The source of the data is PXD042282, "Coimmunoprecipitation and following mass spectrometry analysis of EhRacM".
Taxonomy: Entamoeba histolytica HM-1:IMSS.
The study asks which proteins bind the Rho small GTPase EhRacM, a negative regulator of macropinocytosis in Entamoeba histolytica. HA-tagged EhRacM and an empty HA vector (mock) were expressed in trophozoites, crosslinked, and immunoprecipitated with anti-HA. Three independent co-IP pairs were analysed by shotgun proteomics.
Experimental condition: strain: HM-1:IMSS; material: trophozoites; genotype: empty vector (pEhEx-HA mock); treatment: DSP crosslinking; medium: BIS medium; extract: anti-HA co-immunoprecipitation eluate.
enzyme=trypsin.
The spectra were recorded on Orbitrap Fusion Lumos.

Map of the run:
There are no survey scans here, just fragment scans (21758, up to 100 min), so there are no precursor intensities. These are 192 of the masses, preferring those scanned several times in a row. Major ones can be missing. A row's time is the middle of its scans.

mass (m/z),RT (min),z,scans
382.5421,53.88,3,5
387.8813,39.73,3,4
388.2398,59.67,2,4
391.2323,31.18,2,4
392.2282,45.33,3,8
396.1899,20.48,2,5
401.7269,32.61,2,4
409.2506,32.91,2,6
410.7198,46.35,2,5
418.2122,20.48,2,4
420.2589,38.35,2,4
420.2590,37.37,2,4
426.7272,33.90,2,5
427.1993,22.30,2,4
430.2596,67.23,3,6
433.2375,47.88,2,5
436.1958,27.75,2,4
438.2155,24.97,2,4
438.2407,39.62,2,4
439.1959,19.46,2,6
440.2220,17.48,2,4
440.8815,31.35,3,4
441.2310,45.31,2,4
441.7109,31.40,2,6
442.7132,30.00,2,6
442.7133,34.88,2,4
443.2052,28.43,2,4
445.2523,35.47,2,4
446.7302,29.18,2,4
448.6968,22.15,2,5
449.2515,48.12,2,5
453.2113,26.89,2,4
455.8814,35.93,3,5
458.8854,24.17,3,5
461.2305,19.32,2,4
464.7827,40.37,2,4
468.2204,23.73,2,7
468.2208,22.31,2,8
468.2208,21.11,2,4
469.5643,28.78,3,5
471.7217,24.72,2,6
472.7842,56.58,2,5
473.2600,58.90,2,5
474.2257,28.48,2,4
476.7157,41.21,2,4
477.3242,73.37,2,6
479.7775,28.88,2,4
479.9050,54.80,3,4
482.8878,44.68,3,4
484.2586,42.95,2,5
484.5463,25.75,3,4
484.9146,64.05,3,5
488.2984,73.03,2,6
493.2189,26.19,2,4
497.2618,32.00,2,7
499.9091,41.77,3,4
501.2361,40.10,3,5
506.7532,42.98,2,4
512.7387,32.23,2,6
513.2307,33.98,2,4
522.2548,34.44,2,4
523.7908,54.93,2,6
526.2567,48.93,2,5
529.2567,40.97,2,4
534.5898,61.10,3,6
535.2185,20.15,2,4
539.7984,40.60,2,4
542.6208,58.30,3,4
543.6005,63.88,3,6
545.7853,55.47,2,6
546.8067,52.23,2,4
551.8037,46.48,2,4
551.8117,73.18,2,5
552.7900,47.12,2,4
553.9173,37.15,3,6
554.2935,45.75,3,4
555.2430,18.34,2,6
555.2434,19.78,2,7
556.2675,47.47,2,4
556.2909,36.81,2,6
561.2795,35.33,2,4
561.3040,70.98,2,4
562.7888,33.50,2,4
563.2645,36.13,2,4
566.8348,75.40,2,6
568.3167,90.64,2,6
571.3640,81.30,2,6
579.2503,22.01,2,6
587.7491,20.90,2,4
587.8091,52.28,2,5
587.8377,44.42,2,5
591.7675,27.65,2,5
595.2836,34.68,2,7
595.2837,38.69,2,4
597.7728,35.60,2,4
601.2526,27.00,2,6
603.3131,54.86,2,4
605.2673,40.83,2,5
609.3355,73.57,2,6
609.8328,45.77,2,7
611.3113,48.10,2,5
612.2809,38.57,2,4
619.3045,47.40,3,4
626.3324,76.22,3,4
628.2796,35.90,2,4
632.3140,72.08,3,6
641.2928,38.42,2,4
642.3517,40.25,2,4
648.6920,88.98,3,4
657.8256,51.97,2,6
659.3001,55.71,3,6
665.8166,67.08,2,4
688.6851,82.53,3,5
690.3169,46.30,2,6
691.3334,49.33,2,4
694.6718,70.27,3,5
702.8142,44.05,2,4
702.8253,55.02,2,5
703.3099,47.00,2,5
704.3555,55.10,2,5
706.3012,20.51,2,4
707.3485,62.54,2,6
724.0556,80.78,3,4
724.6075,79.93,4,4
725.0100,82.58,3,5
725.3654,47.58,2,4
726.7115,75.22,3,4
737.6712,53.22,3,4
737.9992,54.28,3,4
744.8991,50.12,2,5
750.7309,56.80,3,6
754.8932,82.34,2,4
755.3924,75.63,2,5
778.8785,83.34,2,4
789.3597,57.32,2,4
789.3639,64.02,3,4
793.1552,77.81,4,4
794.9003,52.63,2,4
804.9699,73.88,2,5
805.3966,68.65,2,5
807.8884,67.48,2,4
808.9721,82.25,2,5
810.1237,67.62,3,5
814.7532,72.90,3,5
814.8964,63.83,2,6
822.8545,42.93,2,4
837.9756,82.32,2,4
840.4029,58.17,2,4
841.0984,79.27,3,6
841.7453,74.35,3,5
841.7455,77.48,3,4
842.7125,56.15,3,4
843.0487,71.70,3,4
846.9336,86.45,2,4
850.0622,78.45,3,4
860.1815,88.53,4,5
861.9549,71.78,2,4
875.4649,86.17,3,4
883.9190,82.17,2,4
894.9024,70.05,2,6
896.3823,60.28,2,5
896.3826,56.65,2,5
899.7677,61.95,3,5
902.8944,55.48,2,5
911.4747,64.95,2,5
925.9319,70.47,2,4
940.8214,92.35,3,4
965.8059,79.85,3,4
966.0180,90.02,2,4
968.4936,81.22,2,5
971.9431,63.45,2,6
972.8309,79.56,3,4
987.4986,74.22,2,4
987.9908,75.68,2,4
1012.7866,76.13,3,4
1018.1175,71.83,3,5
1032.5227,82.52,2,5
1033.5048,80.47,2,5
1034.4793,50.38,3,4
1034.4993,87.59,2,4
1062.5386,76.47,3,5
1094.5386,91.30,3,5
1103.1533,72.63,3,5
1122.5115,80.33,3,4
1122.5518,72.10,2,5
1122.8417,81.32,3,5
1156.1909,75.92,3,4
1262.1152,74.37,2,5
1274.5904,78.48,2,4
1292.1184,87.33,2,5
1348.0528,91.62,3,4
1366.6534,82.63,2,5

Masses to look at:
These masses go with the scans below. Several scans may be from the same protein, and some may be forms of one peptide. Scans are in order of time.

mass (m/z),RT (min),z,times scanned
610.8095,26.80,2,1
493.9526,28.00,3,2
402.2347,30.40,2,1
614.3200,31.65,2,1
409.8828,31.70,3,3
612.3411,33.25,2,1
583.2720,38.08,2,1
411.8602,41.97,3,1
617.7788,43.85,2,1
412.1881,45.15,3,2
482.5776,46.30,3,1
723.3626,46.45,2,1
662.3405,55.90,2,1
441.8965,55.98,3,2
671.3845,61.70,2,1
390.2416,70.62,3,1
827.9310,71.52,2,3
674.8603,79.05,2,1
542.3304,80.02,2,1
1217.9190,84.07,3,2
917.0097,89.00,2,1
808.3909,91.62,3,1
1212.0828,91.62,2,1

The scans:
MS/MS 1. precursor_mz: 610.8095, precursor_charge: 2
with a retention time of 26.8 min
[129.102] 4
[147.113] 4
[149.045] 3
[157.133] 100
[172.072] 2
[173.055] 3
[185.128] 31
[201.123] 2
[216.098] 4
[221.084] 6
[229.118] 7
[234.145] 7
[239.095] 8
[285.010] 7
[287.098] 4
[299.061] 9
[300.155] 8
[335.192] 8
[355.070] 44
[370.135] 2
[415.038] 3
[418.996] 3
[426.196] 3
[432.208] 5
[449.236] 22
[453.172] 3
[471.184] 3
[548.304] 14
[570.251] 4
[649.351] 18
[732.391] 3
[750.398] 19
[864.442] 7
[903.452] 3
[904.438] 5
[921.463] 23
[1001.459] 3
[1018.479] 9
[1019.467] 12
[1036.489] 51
Rank 1: ALDGNTTVNTSK (0.99)
Peak labels:
m/z 147.113: y1
m/z 234.145: y2
m/z 335.192: y3
m/z 449.236: y4
m/z 548.304: y5
m/z 649.351: y6
m/z 750.398: y7
m/z 864.442: y8
m/z 921.463: y9
m/z 1036.489: y10
m/z 185.128: b2
m/z 300.155: b3
m/z 129.102: y1-H2O
m/z 432.208: y4-NH3
m/z 732.391: y7-H2O
m/z 903.452: y9-H2O
m/z 904.438: y9-NH3
m/z 1018.479: y10-H2O
m/z 1019.467: y10-NH3
m/z 157.133: a2
m/z 172.072: internal GN
m/z 173.055: internal DG
m/z 201.123: internal TV
m/z 216.098: internal NT
m/z 229.118: internal LD
m/z 287.098: internal DGN

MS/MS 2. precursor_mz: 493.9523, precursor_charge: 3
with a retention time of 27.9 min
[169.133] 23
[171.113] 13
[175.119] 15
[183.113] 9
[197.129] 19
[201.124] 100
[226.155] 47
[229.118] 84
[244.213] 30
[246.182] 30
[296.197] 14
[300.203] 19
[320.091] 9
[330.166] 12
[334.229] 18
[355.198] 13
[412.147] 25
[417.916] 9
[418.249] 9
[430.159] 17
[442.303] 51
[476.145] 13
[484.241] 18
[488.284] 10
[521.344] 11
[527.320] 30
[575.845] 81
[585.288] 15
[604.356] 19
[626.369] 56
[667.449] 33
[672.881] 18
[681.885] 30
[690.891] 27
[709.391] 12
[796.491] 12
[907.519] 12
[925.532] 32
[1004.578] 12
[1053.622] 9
Rank 1: VETPKEEPKPVVK (0.99)
Peak labels:
m/z 246.182: y2
m/z 442.303: y4
m/z 667.449: y6
m/z 334.229: y6++
m/z 796.491: y7
m/z 925.532: y8
m/z 1053.622: y9
m/z 527.320: y9++
m/z 575.845: y10++
m/z 626.369: y11++
m/z 417.916: y11+++
m/z 690.891: y12++
m/z 229.118: b2
m/z 330.166: b3
m/z 907.519: y8-H2O
m/z 681.885: y12-H2O++
m/z 201.124: a2
m/z 169.133: internal PV-CO
m/z 197.129: internal PV
m/z 226.155: internal PK
m/z 296.197: internal PVV
m/z 355.198: internal PKE
m/z 484.241: internal PKEE
m/z 521.344: internal PKPVV
m/z 709.391: internal PKEEPK
m/z 418.249: y11+++ M+1

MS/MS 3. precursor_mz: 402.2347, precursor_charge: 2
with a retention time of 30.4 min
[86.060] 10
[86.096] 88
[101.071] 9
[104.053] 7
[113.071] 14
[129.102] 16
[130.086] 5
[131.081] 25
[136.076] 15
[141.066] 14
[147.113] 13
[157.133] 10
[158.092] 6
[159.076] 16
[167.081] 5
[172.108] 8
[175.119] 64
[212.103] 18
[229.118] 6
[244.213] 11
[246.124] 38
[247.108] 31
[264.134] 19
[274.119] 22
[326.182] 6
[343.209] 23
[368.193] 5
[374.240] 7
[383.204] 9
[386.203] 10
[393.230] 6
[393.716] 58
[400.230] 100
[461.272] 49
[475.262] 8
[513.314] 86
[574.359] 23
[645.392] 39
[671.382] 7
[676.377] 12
Rank 1: GTAISGGLK (0.99)
Peak labels:
m/z 147.113: y1
m/z 374.240: y4
m/z 461.272: y5
m/z 574.359: y6
m/z 645.392: y7
m/z 159.076: b2
m/z 129.102: y1-H2O
m/z 130.086: y1-NH3
m/z 141.066: b2-H2O
m/z 212.103: b3-H2O
m/z 131.081: a2
m/z 393.230: p-H2O++
m/z 86.096: immonium L/I
Probable second peptide in the scan: QYLGPAR (2+, m/z 402.72): y1 175.119, y3 343.209, y4 400.230, y5 513.314, y6 676.377

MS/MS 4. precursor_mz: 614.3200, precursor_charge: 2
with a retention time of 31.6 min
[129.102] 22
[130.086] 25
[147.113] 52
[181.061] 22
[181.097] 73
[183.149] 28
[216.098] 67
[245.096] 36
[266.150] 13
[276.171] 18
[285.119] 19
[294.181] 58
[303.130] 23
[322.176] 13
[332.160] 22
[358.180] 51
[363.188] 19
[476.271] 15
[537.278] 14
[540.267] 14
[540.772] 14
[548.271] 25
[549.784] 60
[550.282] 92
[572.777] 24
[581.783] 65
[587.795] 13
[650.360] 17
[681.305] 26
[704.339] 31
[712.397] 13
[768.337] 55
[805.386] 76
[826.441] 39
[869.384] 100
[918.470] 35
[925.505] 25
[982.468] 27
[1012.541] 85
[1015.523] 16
Rank 1: SQSVNVHLSEK (0.99)
Peak labels:
m/z 147.113: y1
m/z 363.188: y3
m/z 476.271: y4
m/z 712.397: y6
m/z 826.441: y7
m/z 925.505: y8
m/z 1012.541: y9
m/z 216.098: b2
m/z 303.130: b3
m/z 129.102: y1-H2O
m/z 130.086: y1-NH3
m/z 285.119: b3-H2O
Probable second peptide in the scan: M[Oxidation]PITSNC[Carbamidomethyl]M[Oxidation]IK (2+, m/z 613.78): b2 245.096, b3 358.180, y5 681.305, y6 768.337, y7 869.384, y8 982.468

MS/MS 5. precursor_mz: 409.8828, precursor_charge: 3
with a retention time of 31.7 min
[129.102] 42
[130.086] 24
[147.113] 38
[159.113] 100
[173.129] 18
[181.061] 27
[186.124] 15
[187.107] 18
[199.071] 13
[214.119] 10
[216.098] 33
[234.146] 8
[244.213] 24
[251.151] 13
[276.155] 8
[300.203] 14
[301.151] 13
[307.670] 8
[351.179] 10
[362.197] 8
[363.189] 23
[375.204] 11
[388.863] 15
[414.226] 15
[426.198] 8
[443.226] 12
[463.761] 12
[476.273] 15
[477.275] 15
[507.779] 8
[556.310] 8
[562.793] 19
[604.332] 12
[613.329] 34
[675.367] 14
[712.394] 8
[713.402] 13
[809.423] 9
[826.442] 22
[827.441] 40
The same neutral mass as scan 4, at another charge and at about the same time. Shared peaks include scan 4's b2, y1, y3, y4, y6 and y7.
Rank 1: SQSVNVHLSEK (0.99)
Peak labels:
m/z 147.113: y1
m/z 276.155: y2
m/z 363.189: y3
m/z 476.273: y4
m/z 613.329: y5
m/z 712.394: y6
m/z 826.442: y7
m/z 216.098: b2
m/z 129.102: y1-H2O
m/z 130.086: y1-NH3
m/z 809.423: y7-NH3
m/z 199.071: b2-NH3
m/z 301.151: internal SVN
m/z 351.179: internal NVH

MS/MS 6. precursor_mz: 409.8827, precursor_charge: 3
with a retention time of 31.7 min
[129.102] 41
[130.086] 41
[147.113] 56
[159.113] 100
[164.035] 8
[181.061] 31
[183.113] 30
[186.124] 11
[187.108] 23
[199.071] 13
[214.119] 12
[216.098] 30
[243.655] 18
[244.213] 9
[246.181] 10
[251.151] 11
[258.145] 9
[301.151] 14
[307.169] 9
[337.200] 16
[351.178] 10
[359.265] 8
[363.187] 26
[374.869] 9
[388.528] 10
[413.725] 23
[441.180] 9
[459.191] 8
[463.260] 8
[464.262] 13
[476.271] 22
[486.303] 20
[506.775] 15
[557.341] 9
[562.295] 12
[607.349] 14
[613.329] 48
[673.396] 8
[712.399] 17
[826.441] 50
The same precursor as scan 5 and at about the same time. Recurring here: scan 5's b2, y1, y3, y4, y5, y6 and y7.
Rank 1: SQSVNVHLSEK (0.99)
Peak labels:
m/z 147.113: y1
m/z 363.187: y3
m/z 476.271: y4
m/z 613.329: y5
m/z 307.169: y5++
m/z 712.399: y6
m/z 826.441: y7
m/z 413.725: y7++
m/z 463.260: y8++
m/z 506.775: y9++
m/z 216.098: b2
m/z 129.102: y1-H2O
m/z 130.086: y1-NH3
m/z 258.145: y2-H2O
m/z 562.295: y10-NH3++
m/z 199.071: b2-NH3
m/z 159.113: internal SV-CO
m/z 186.124: internal VN-CO
m/z 187.108: internal SV
m/z 214.119: internal VN
m/z 251.151: internal HL
m/z 301.151: internal SVN
m/z 351.178: internal NVH
m/z 464.262: internal NVHL

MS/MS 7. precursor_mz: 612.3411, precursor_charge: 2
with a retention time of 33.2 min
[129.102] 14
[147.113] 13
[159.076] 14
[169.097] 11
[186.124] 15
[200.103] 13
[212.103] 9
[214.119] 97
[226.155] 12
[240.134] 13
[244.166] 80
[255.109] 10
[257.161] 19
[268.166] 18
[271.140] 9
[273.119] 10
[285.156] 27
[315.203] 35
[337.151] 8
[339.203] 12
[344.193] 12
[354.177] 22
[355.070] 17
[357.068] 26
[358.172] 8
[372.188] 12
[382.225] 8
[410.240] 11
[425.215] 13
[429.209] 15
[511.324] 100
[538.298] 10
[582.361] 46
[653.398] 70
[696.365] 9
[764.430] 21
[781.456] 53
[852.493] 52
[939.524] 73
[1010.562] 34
Rank 1: GGVASAQAAPVAPK (0.99)
Peak labels:
m/z 147.113: y1
m/z 244.166: y2
m/z 315.203: y3
m/z 511.324: y5
m/z 582.361: y6
m/z 653.398: y7
m/z 781.456: y8
m/z 852.493: y9
m/z 939.524: y10
m/z 1010.562: y11
m/z 214.119: b3
m/z 285.156: b4
m/z 372.188: b5
m/z 129.102: y1-H2O
m/z 226.155: y2-H2O
m/z 764.430: y8-NH3
m/z 354.177: b5-H2O
m/z 425.215: b6-H2O
m/z 186.124: a3
m/z 257.161: a4
m/z 344.193: a5
m/z 159.076: internal AS
m/z 169.097: internal AP
m/z 200.103: internal AQ
m/z 240.134: internal AAP
m/z 268.166: internal APV
m/z 271.140: internal AQA
m/z 339.203: internal AAPV
m/z 358.172: internal ASAQ

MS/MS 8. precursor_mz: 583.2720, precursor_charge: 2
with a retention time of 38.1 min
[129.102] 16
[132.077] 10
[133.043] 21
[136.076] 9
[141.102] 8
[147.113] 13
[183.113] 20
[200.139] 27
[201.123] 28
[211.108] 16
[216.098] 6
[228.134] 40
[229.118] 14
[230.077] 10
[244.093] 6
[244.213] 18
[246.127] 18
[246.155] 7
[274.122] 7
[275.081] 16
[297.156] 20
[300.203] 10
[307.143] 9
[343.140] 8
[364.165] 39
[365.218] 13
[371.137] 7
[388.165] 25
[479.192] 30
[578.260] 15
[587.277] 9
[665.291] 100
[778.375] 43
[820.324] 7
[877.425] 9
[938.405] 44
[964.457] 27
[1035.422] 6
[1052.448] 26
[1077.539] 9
Rank 1: INC[Carbamidomethyl]ISVDGC[Carbamidomethyl]K (0.99)
Peak labels:
m/z 147.113: y1
m/z 307.143: y2
m/z 364.165: y3
m/z 479.192: y4
m/z 578.260: y5
m/z 665.291: y6
m/z 778.375: y7
m/z 938.405: y8
m/z 1052.448: y9
m/z 228.134: b2
m/z 388.165: b3
m/z 129.102: y1-H2O
m/z 1035.422: y9-NH3
m/z 211.108: b2-NH3
m/z 371.137: b3-NH3
m/z 200.139: a2
m/z 183.113: internal IS-H2O
m/z 201.123: internal IS
m/z 246.127: internal C[Carbamidomethyl]I-CO
m/z 274.122: internal C[Carbamidomethyl]I
m/z 275.081: internal NC[Carbamidomethyl]
m/z 133.043: immonium C(cam)

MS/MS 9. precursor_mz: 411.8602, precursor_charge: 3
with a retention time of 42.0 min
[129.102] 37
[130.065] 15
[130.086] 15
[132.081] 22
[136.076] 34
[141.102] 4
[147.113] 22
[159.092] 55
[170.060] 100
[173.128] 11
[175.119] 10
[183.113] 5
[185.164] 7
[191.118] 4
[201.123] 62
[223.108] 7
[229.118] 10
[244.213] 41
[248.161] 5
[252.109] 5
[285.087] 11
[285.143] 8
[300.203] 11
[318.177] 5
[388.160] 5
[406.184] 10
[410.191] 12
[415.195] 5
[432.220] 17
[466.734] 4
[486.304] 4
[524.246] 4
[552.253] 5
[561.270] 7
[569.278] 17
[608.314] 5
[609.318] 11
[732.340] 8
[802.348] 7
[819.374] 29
Rank 1: WDISYHNGNK (0.99)
Peak labels:
m/z 147.113: y1
m/z 318.177: y3
m/z 432.220: y4
m/z 569.278: y5
m/z 285.143: y5++
m/z 732.340: y6
m/z 819.374: y7
m/z 410.191: y7++
m/z 466.734: y8++
m/z 524.246: y9++
m/z 415.195: b3
m/z 802.348: b6
m/z 129.102: y1-H2O
m/z 130.086: y1-NH3
m/z 552.253: y5-NH3
m/z 406.184: p-NH3+++
m/z 388.160: internal SYH
m/z 136.076: immonium Y
m/z 159.092: immonium W

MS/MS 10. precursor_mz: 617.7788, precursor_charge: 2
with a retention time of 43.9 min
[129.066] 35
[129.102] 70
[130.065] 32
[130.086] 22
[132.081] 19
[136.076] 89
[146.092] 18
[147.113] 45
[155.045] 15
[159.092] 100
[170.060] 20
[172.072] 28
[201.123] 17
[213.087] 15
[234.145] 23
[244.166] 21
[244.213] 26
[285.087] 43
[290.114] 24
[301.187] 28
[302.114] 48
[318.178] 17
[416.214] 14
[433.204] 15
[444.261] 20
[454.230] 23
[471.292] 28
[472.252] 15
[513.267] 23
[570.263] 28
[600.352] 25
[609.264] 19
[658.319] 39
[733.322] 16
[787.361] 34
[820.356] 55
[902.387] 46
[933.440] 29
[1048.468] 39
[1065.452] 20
Against scan 9, this peptide measures about 0.98 Da heavier. Recurring here: scan 9's y1 and y3. Moved by the same mass: that scan's y4 to 433.204, y5 to 570.263, y6 to 733.322, y7 to 820.356.
Rank 1: WDISYHN[Deamidated]GNK (0.95)
Peak labels:
m/z 147.113: y1
m/z 318.178: y3
m/z 433.204: y4
m/z 570.263: y5
m/z 733.322: y6
m/z 820.356: y7
m/z 933.440: y8
m/z 1048.468: y9
m/z 302.114: b2
m/z 129.102: y1-H2O
m/z 130.086: y1-NH3
m/z 609.264: p-NH3++
m/z 172.072: internal GN
m/z 201.123: internal IS
m/z 136.076: immonium Y
m/z 159.092: immonium W

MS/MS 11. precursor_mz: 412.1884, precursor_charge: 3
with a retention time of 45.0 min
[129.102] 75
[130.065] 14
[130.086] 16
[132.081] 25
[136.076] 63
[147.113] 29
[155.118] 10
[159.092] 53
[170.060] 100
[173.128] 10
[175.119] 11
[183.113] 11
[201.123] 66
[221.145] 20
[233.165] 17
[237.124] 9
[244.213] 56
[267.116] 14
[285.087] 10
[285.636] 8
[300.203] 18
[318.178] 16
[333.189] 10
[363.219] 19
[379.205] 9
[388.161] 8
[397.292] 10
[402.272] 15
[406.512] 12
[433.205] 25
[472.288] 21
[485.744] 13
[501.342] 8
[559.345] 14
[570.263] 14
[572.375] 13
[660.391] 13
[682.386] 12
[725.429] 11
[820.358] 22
Same neutral mass as scan 10, at another charge. The peaks in common include scan 10's y1, y3, y4, y5 and y7.
Rank 1: WDISYHN[Deamidated]GNK (0.98)
Peak labels:
m/z 147.113: y1
m/z 318.178: y3
m/z 433.205: y4
m/z 570.263: y5
m/z 285.636: y5++
m/z 820.358: y7
m/z 129.102: y1-H2O
m/z 130.086: y1-NH3
m/z 406.512: p-NH3+++
m/z 388.161: internal SYH
m/z 136.076: immonium Y
m/z 159.092: immonium W

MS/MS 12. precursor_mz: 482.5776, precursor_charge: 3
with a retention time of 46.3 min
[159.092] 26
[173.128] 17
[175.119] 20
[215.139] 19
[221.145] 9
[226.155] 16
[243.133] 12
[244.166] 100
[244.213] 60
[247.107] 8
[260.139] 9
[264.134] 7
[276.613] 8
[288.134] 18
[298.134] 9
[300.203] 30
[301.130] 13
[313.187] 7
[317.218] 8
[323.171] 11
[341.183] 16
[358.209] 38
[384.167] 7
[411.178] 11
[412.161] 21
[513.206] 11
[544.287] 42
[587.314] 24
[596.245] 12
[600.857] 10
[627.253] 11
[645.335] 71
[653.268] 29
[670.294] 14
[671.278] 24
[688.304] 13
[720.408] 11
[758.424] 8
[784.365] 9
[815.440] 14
Rank 1: QYHTTGLTWNPK (0.99)
Peak labels:
m/z 244.166: y2
m/z 358.209: y3
m/z 544.287: y4
m/z 645.335: y5
m/z 323.171: y5++
m/z 758.424: y6
m/z 815.440: y7
m/z 688.304: b6
m/z 226.155: y2-H2O
m/z 341.183: y3-NH3
m/z 411.178: b3-H2O
m/z 412.161: b3-NH3
m/z 513.206: b4-NH3
m/z 670.294: b6-H2O
m/z 671.278: b6-NH3
m/z 784.365: b7-NH3
m/z 264.134: a2
m/z 215.139: internal LT
m/z 260.139: internal TW-CO
m/z 288.134: internal TW
m/z 301.130: internal YH
m/z 159.092: immonium W

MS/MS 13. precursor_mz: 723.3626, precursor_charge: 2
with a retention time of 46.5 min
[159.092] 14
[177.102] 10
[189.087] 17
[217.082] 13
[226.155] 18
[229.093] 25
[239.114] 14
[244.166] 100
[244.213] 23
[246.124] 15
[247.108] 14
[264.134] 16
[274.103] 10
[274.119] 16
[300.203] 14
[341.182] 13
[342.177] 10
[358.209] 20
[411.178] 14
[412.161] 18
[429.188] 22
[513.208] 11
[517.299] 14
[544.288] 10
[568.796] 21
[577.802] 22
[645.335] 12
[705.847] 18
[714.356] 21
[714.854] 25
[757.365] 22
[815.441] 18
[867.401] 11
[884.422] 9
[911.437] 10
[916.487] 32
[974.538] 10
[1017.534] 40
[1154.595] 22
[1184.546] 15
Same neutral mass as scan 12, in a different charge state and at about the same time. Recurring here: scan 12's y2, y3, y4, y5 and y7.
Rank 1: QYHTTGLTWNPK (0.99)
Peak labels:
m/z 244.166: y2
m/z 358.209: y3
m/z 544.288: y4
m/z 645.335: y5
m/z 815.441: y7
m/z 916.487: y8
m/z 1017.534: y9
m/z 1154.595: y10
m/z 577.802: y10++
m/z 429.188: b3
m/z 226.155: y2-H2O
m/z 341.182: y3-NH3
m/z 568.796: y10-H2O++
m/z 274.119: b2-H2O
m/z 411.178: b3-H2O
m/z 412.161: b3-NH3
m/z 513.208: b4-NH3
m/z 884.422: b8-H2O
m/z 1184.546: b10-H2O
m/z 264.134: a2
m/z 714.356: p-H2O++
m/z 714.854: p-NH3++
m/z 239.114: internal HT
m/z 159.092: immonium W

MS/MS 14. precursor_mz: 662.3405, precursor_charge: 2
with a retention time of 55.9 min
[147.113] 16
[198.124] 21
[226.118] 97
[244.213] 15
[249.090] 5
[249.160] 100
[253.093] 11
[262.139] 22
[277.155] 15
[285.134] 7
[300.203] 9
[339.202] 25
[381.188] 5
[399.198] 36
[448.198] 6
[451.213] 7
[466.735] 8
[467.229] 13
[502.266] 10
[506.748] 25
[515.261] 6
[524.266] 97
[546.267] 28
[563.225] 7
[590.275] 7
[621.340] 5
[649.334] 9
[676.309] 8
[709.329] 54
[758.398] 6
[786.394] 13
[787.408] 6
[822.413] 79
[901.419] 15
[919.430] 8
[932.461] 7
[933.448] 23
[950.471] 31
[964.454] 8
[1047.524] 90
Rank 1: LYPQIYFHDK (0.99)
Peak labels:
m/z 147.113: y1
m/z 262.139: y2
m/z 399.198: y3
m/z 546.267: y4
m/z 709.329: y5
m/z 822.413: y6
m/z 950.471: y7
m/z 1047.524: y8
m/z 524.266: y8++
m/z 277.155: b2
m/z 502.266: b4
m/z 381.188: y3-H2O
m/z 932.461: y7-H2O
m/z 933.448: y7-NH3
m/z 466.735: y7-H2O++
m/z 467.229: y7-NH3++
m/z 515.261: y8-H2O++
m/z 249.160: a2
m/z 198.124: internal PQ-CO
m/z 226.118: internal PQ
m/z 253.093: internal HD
m/z 285.134: internal FH
m/z 339.202: internal PQI
m/z 448.198: internal YFH
m/z 563.225: internal YFHD
m/z 649.334: internal PQIYF
m/z 786.394: internal PQIYFH

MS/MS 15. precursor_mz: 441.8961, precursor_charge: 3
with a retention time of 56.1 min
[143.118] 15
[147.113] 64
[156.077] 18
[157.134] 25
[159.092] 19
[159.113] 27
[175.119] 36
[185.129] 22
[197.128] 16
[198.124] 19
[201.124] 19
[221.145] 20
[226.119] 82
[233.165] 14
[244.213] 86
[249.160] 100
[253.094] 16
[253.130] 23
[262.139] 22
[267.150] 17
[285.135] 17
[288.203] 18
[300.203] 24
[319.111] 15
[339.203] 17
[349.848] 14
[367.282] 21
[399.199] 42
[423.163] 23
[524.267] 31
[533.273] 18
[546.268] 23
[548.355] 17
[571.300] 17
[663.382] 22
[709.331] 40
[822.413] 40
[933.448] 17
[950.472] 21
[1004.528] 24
Same neutral mass as scan 14, at another charge and at about the same time. Recurring here: that scan's y1, y2, y3, y4, y5, y6, y7 and y8++.
Rank 1: LYPQIYFHDK (0.99)
Peak labels:
m/z 147.113: y1
m/z 262.139: y2
m/z 399.199: y3
m/z 546.268: y4
m/z 709.331: y5
m/z 822.413: y6
m/z 950.472: y7
m/z 524.267: y8++
m/z 349.848: y8+++
m/z 933.448: y7-NH3
m/z 249.160: a2
m/z 339.203: internal PQI

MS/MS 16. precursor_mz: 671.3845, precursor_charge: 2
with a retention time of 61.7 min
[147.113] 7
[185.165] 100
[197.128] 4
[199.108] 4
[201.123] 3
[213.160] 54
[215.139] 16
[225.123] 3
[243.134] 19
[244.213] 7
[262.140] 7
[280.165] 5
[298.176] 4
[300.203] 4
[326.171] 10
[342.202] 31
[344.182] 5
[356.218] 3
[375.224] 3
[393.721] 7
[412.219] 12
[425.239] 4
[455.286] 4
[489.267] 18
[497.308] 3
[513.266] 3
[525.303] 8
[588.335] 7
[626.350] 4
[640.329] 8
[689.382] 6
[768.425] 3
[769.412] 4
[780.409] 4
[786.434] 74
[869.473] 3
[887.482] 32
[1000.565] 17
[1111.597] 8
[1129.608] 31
Rank 1: VIELTPTVNIDK (0.99)
Peak labels:
m/z 147.113: y1
m/z 262.140: y2
m/z 375.224: y3
m/z 489.267: y4
m/z 588.335: y5
m/z 689.382: y6
m/z 786.434: y7
m/z 393.721: y7++
m/z 887.482: y8
m/z 1000.565: y9
m/z 1129.608: y10
m/z 213.160: b2
m/z 342.202: b3
m/z 455.286: b4
m/z 768.425: y7-H2O
m/z 769.412: y7-NH3
m/z 869.473: y8-H2O
m/z 1111.597: y10-H2O
m/z 185.165: a2
m/z 197.128: internal LT-H2O
m/z 199.108: internal TP
m/z 201.123: internal TV
m/z 215.139: internal LT
m/z 225.123: internal IE-H2O
m/z 243.134: internal IE
m/z 280.165: internal PTV-H2O
m/z 298.176: internal PTV
m/z 326.171: internal ELT-H2O
m/z 344.182: internal ELT
m/z 356.218: internal IEL
m/z 412.219: internal PTVN
m/z 525.303: internal PTVNI
m/z 640.329: internal PTVNID

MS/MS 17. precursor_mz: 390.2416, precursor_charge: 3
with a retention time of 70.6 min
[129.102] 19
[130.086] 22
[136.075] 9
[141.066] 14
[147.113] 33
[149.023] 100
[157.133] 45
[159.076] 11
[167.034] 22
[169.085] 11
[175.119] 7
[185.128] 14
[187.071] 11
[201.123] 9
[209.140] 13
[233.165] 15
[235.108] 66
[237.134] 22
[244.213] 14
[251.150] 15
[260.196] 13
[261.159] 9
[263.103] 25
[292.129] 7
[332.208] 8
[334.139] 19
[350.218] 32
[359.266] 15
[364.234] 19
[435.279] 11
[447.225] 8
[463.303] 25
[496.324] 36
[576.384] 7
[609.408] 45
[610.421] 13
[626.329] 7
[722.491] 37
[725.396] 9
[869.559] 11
Rank 1: LADFLIHVIK (0.99)
Peak labels:
m/z 147.113: y1
m/z 260.196: y2
m/z 359.266: y3
m/z 496.324: y4
m/z 609.408: y5
m/z 722.491: y6
m/z 869.559: y7
m/z 435.279: y7++
m/z 185.128: b2
m/z 447.225: b4
m/z 129.102: y1-H2O
m/z 130.086: y1-NH3
m/z 157.133: a2
m/z 334.139: internal ADF
m/z 350.218: internal IHV
m/z 364.234: internal LIH
m/z 463.303: internal LIHV

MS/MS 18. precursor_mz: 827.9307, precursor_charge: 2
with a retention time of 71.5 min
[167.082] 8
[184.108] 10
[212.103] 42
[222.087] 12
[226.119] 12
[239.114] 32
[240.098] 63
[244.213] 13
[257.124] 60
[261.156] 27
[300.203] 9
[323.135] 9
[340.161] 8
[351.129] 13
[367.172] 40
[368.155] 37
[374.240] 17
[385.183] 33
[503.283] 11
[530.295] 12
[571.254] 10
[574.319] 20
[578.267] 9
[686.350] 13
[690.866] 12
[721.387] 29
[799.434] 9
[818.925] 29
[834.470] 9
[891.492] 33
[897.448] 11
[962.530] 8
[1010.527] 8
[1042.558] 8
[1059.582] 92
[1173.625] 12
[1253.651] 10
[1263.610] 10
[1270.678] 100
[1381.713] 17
Rank 1: QQQPNPAGLFAELNK (0.99)
Peak labels:
m/z 261.156: y2
m/z 374.240: y3
m/z 503.283: y4
m/z 574.319: y5
m/z 721.387: y6
m/z 834.470: y7
m/z 891.492: y8
m/z 962.530: y9
m/z 1059.582: y10
m/z 530.295: y10++
m/z 1173.625: y11
m/z 1270.678: y12
m/z 257.124: b2
m/z 385.183: b3
m/z 1042.558: y10-NH3
m/z 1253.651: y12-NH3
m/z 1381.713: y13-NH3
m/z 690.866: y13-H2O++
m/z 239.114: b2-H2O
m/z 240.098: b2-NH3
m/z 367.172: b3-H2O
m/z 368.155: b3-NH3
m/z 578.267: b5-H2O
m/z 1263.610: b12-H2O
m/z 818.925: p-H2O++
m/z 184.108: internal PN-CO
m/z 212.103: internal PN
m/z 226.119: internal QP
m/z 340.161: internal QPN

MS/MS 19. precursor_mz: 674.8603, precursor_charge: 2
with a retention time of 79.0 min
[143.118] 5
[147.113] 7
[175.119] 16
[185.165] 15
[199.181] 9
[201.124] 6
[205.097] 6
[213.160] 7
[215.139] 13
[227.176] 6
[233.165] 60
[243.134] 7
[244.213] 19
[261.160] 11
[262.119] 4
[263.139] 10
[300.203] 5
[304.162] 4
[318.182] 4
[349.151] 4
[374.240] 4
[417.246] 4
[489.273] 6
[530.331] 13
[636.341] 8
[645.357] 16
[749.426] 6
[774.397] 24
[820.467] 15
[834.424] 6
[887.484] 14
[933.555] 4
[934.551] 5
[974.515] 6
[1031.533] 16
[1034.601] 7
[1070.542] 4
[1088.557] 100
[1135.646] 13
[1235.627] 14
Rank 1: LFGGSLEDILER (0.99)
Peak labels:
m/z 175.119: y1
m/z 304.162: y2
m/z 417.246: y3
m/z 530.331: y4
m/z 645.357: y5
m/z 774.397: y6
m/z 887.484: y7
m/z 974.515: y8
m/z 1031.533: y9
m/z 1088.557: y10
m/z 1235.627: y11
m/z 261.160: b2
m/z 318.182: b3
m/z 1070.542: y10-H2O
m/z 233.165: a2
m/z 199.181: internal IL-CO
m/z 201.124: internal SL
m/z 205.097: internal FG
m/z 215.139: internal LE-CO
m/z 227.176: internal IL
m/z 243.134: internal LE
m/z 262.119: internal FGG
m/z 349.151: internal FGGS

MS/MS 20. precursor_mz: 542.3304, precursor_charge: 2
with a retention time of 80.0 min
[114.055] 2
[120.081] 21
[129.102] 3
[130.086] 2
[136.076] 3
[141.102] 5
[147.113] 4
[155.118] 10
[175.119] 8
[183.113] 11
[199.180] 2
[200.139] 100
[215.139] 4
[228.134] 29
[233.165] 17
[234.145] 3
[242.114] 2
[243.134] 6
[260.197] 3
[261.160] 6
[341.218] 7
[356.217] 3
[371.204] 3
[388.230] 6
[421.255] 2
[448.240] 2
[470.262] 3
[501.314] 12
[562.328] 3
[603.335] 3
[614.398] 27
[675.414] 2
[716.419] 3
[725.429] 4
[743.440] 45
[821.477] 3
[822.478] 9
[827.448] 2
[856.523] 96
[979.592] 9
Rank 1: NILELLNVR (0.99)
Peak labels:
m/z 175.119: y1
m/z 388.230: y3
m/z 501.314: y4
m/z 614.398: y5
m/z 743.440: y6
m/z 856.523: y7
m/z 228.134: b2
m/z 341.218: b3
m/z 470.262: b4
m/z 371.204: y3-NH3
m/z 725.429: y6-H2O
m/z 200.139: a2
m/z 215.139: internal LE-CO
m/z 243.134: internal LE
m/z 356.217: internal ILE

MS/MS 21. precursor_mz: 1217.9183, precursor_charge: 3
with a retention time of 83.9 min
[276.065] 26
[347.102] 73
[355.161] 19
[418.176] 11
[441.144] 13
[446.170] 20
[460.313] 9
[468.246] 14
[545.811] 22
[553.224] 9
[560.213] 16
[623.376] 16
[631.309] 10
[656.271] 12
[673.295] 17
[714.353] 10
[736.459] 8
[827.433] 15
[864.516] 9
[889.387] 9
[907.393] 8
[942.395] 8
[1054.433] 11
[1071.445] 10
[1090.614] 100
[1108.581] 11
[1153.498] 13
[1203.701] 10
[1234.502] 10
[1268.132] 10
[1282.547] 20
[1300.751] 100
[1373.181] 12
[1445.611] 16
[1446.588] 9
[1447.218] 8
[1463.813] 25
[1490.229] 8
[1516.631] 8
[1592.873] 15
Rank 1: C[Carbamidomethyl]DAVNISFPNPEDKEDEVEYPIPEQIYTIVK (0.99)
Peak labels:
m/z 460.313: y4
m/z 623.376: y5
m/z 736.459: y6
m/z 864.516: y7
m/z 1090.614: y9
m/z 545.811: y9++
m/z 1203.701: y10
m/z 1300.751: y11
m/z 1463.813: y12
m/z 1373.181: y23++
m/z 1490.229: y25++
m/z 276.065: b2
m/z 347.102: b3
m/z 446.170: b4
m/z 560.213: b5
m/z 673.295: b6
m/z 907.393: b8
m/z 656.271: b6-NH3
m/z 889.387: b8-H2O
m/z 418.176: a4
m/z 355.161: internal PEQ
m/z 468.246: internal IPEQ
m/z 553.224: internal PNPED
m/z 631.309: internal PEQIY

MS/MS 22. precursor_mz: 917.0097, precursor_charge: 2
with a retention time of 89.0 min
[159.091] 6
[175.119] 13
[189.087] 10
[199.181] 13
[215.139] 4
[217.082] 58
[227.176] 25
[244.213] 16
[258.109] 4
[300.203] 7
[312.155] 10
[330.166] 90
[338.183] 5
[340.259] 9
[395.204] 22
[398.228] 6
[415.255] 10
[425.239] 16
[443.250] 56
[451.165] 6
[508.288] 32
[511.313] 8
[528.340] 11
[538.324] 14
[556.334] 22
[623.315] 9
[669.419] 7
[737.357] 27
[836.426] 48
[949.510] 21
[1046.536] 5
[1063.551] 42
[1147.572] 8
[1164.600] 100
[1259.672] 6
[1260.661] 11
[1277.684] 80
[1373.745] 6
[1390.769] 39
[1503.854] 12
Rank 1: SEILLLTNIVNDIGYR (0.99)
Peak labels:
m/z 175.119: y1
m/z 338.183: y2
m/z 395.204: y3
m/z 508.288: y4
m/z 623.315: y5
m/z 737.357: y6
m/z 836.426: y7
m/z 949.510: y8
m/z 1063.551: y9
m/z 1164.600: y10
m/z 1277.684: y11
m/z 1390.769: y12
m/z 1503.854: y13
m/z 217.082: b2
m/z 330.166: b3
m/z 443.250: b4
m/z 556.334: b5
m/z 669.419: b6
m/z 1147.572: y10-NH3
m/z 1259.672: y11-H2O
m/z 1260.661: y11-NH3
m/z 1373.745: y12-NH3
m/z 312.155: b3-H2O
m/z 425.239: b4-H2O
m/z 538.324: b5-H2O
m/z 189.087: a2
m/z 415.255: a4
m/z 528.340: a5
m/z 199.181: internal IL-CO
m/z 215.139: internal LT
m/z 227.176: internal IL
m/z 340.259: internal ILL

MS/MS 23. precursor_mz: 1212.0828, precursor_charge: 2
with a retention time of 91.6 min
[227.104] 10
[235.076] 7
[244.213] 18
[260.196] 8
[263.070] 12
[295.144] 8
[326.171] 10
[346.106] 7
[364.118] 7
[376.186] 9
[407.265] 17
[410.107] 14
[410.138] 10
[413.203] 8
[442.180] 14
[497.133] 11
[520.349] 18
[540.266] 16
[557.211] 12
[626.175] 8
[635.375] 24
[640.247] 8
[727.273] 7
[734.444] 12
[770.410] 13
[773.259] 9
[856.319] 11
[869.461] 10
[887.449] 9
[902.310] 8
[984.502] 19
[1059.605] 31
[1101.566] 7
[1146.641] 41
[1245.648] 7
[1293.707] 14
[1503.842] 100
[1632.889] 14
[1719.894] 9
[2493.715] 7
Rank 1: FFM[Oxidation]DM[Oxidation]SEPLFSPEVVDLFIK (0.99)
Peak labels:
m/z 260.196: y2
m/z 407.265: y3
m/z 520.349: y4
m/z 635.375: y5
m/z 734.444: y6
m/z 1059.605: y9
m/z 1146.641: y10
m/z 1293.707: y11
m/z 1503.842: y13
m/z 1632.889: y14
m/z 295.144: b2
m/z 442.180: b3
m/z 557.211: b4
m/z 640.247: b5-CH4SO
m/z 727.273: b6-CH4SO
m/z 773.259: b6-H2O
m/z 856.319: b7-CH4SO
m/z 902.310: b7-H2O
m/z 227.104: internal EP
m/z 235.076: internal M[Oxidation]S
m/z 263.070: internal M[Oxidation]D
m/z 326.171: internal PEV
m/z 346.106: internal M[Oxidation]SE-H2O
m/z 364.118: internal M[Oxidation]SE
m/z 376.186: internal DLF
m/z 410.107: internal M[Oxidation]DM[Oxidation]
m/z 410.138: internal FM[Oxidation]D
m/z 413.203: internal SPEV
m/z 497.133: internal M[Oxidation]DM[Oxidation]S
m/z 540.266: internal PEVVD

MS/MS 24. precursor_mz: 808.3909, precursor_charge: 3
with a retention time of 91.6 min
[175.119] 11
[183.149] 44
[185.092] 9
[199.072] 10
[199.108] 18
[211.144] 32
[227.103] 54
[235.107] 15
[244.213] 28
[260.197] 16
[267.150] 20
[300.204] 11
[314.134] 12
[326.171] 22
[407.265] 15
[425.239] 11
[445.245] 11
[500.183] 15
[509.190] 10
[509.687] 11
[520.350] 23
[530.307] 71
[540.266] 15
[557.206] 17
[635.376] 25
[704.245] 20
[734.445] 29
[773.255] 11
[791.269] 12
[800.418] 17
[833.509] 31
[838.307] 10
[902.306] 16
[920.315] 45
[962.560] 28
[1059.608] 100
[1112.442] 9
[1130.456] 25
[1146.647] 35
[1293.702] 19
Same neutral mass as scan 23, at another charge and at about the same time. The peaks in common include that scan's y2, y3, y4, y5, y6, y9, y10 and y11.
Rank 1: FFM[Oxidation]DM[Oxidation]SEPLFSPEVVDLFIK (0.99)
Peak labels:
m/z 260.197: y2
m/z 407.265: y3
m/z 520.350: y4
m/z 635.376: y5
m/z 734.445: y6
m/z 833.509: y7
m/z 962.560: y8
m/z 1059.608: y9
m/z 530.307: y9++
m/z 1146.647: y10
m/z 1293.702: y11
m/z 557.206: b4
m/z 704.245: b5
m/z 791.269: b6
m/z 920.315: b7
m/z 1130.456: b9
m/z 902.306: b7-H2O
m/z 1112.442: b9-H2O
m/z 267.150: a2
m/z 183.149: internal PL-CO
m/z 185.092: internal SP
m/z 199.108: internal EP-CO
m/z 211.144: internal PL
m/z 227.103: internal EP
m/z 235.107: internal FS
m/z 314.134: internal SEP
m/z 326.171: internal PEV
m/z 425.239: internal PEVV
m/z 445.245: internal PLFS
m/z 540.266: internal PEVVD

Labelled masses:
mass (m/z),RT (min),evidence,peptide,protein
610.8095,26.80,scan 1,ALDGNTTVNTSK,Adenylyl cyclase-associated protein (C4M295)
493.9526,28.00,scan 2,VETPKEEPKPVVK,Adenylyl cyclase-associated protein (C4M295)
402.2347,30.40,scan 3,GTAISGGLK,Adenylyl cyclase-associated protein (C4M295)
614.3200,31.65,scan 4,SQSVNVHLSEK,Adenylyl cyclase-associated protein (C4M295)
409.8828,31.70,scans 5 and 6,SQSVNVHLSEK,Adenylyl cyclase-associated protein (C4M295)
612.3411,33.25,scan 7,GGVASAQAAPVAPK,Adenylyl cyclase-associated protein (C4M295)
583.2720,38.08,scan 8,INC[Carbamidomethyl]ISVDGC[Carbamidomethyl]K,Adenylyl cyclase-associated protein (C4M295)
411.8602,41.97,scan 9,WDISYHNGNK,Adenylyl cyclase-associated protein (C4M295)
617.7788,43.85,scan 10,WDISYHN[Deamidated]GNK,Adenylyl cyclase-associated protein (C4M295)
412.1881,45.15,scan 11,WDISYHN[Deamidated]GNK,Adenylyl cyclase-associated protein (C4M295)
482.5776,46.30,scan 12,QYHTTGLTWNPK,Adenylyl cyclase-associated protein (C4M295)
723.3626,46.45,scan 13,QYHTTGLTWNPK,Adenylyl cyclase-associated protein (C4M295)
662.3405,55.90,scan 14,LYPQIYFHDK,Adenylyl cyclase-associated protein (C4M295)
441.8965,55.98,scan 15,LYPQIYFHDK,Adenylyl cyclase-associated protein (C4M295)
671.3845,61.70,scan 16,VIELTPTVNIDK,Adenylyl cyclase-associated protein (C4M295)
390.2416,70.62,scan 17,LADFLIHVIK,Rho-GAP domain-containing protein (C4M2B5)
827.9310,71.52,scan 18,QQQPNPAGLFAELNK,Adenylyl cyclase-associated protein (C4M295)
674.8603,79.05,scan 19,LFGGSLEDILER,Rho-GAP domain-containing protein (C4M2B5)
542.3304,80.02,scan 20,NILELLNVR,Rho-GAP domain-containing protein (C4M2B5)
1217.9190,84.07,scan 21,C[Carbamidomethyl]DAVNISFPNPEDKEDEVEYPIPEQIYTIVK,Adenylyl cyclase-associated protein (C4M295)
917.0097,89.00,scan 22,SEILLLTNIVNDIGYR,Rho-GAP domain-containing protein (C4M2B5)
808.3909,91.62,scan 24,FFM[Oxidation]DM[Oxidation]SEPLFSPEVVDLFIK,Rho-GAP domain-containing protein (C4M2B5)
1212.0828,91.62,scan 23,FFM[Oxidation]DM[Oxidation]SEPLFSPEVVDLFIK,Rho-GAP domain-containing protein (C4M2B5)

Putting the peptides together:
- Scans 1, 2, 3, 4, 5, 6, 7, 8, 9, 10, 11, 12, 13, 14, 15, 16, 18 and 21: 12 peptides of Adenylyl cyclase-associated protein (EHI_136150, C4M295). These scans cover residues 209-271, 322-331, 359-368, 393-458 and 462-471 of its 478 residues.
- Scans 17, 19, 20, 22, 23 and 24: 5 peptides of Rho-GAP domain-containing protein (EHI_136460, C4M2B5). These scans cover residues 45-53, 83-98, 551-562, 633-652 and 679-688 of its 756 residues.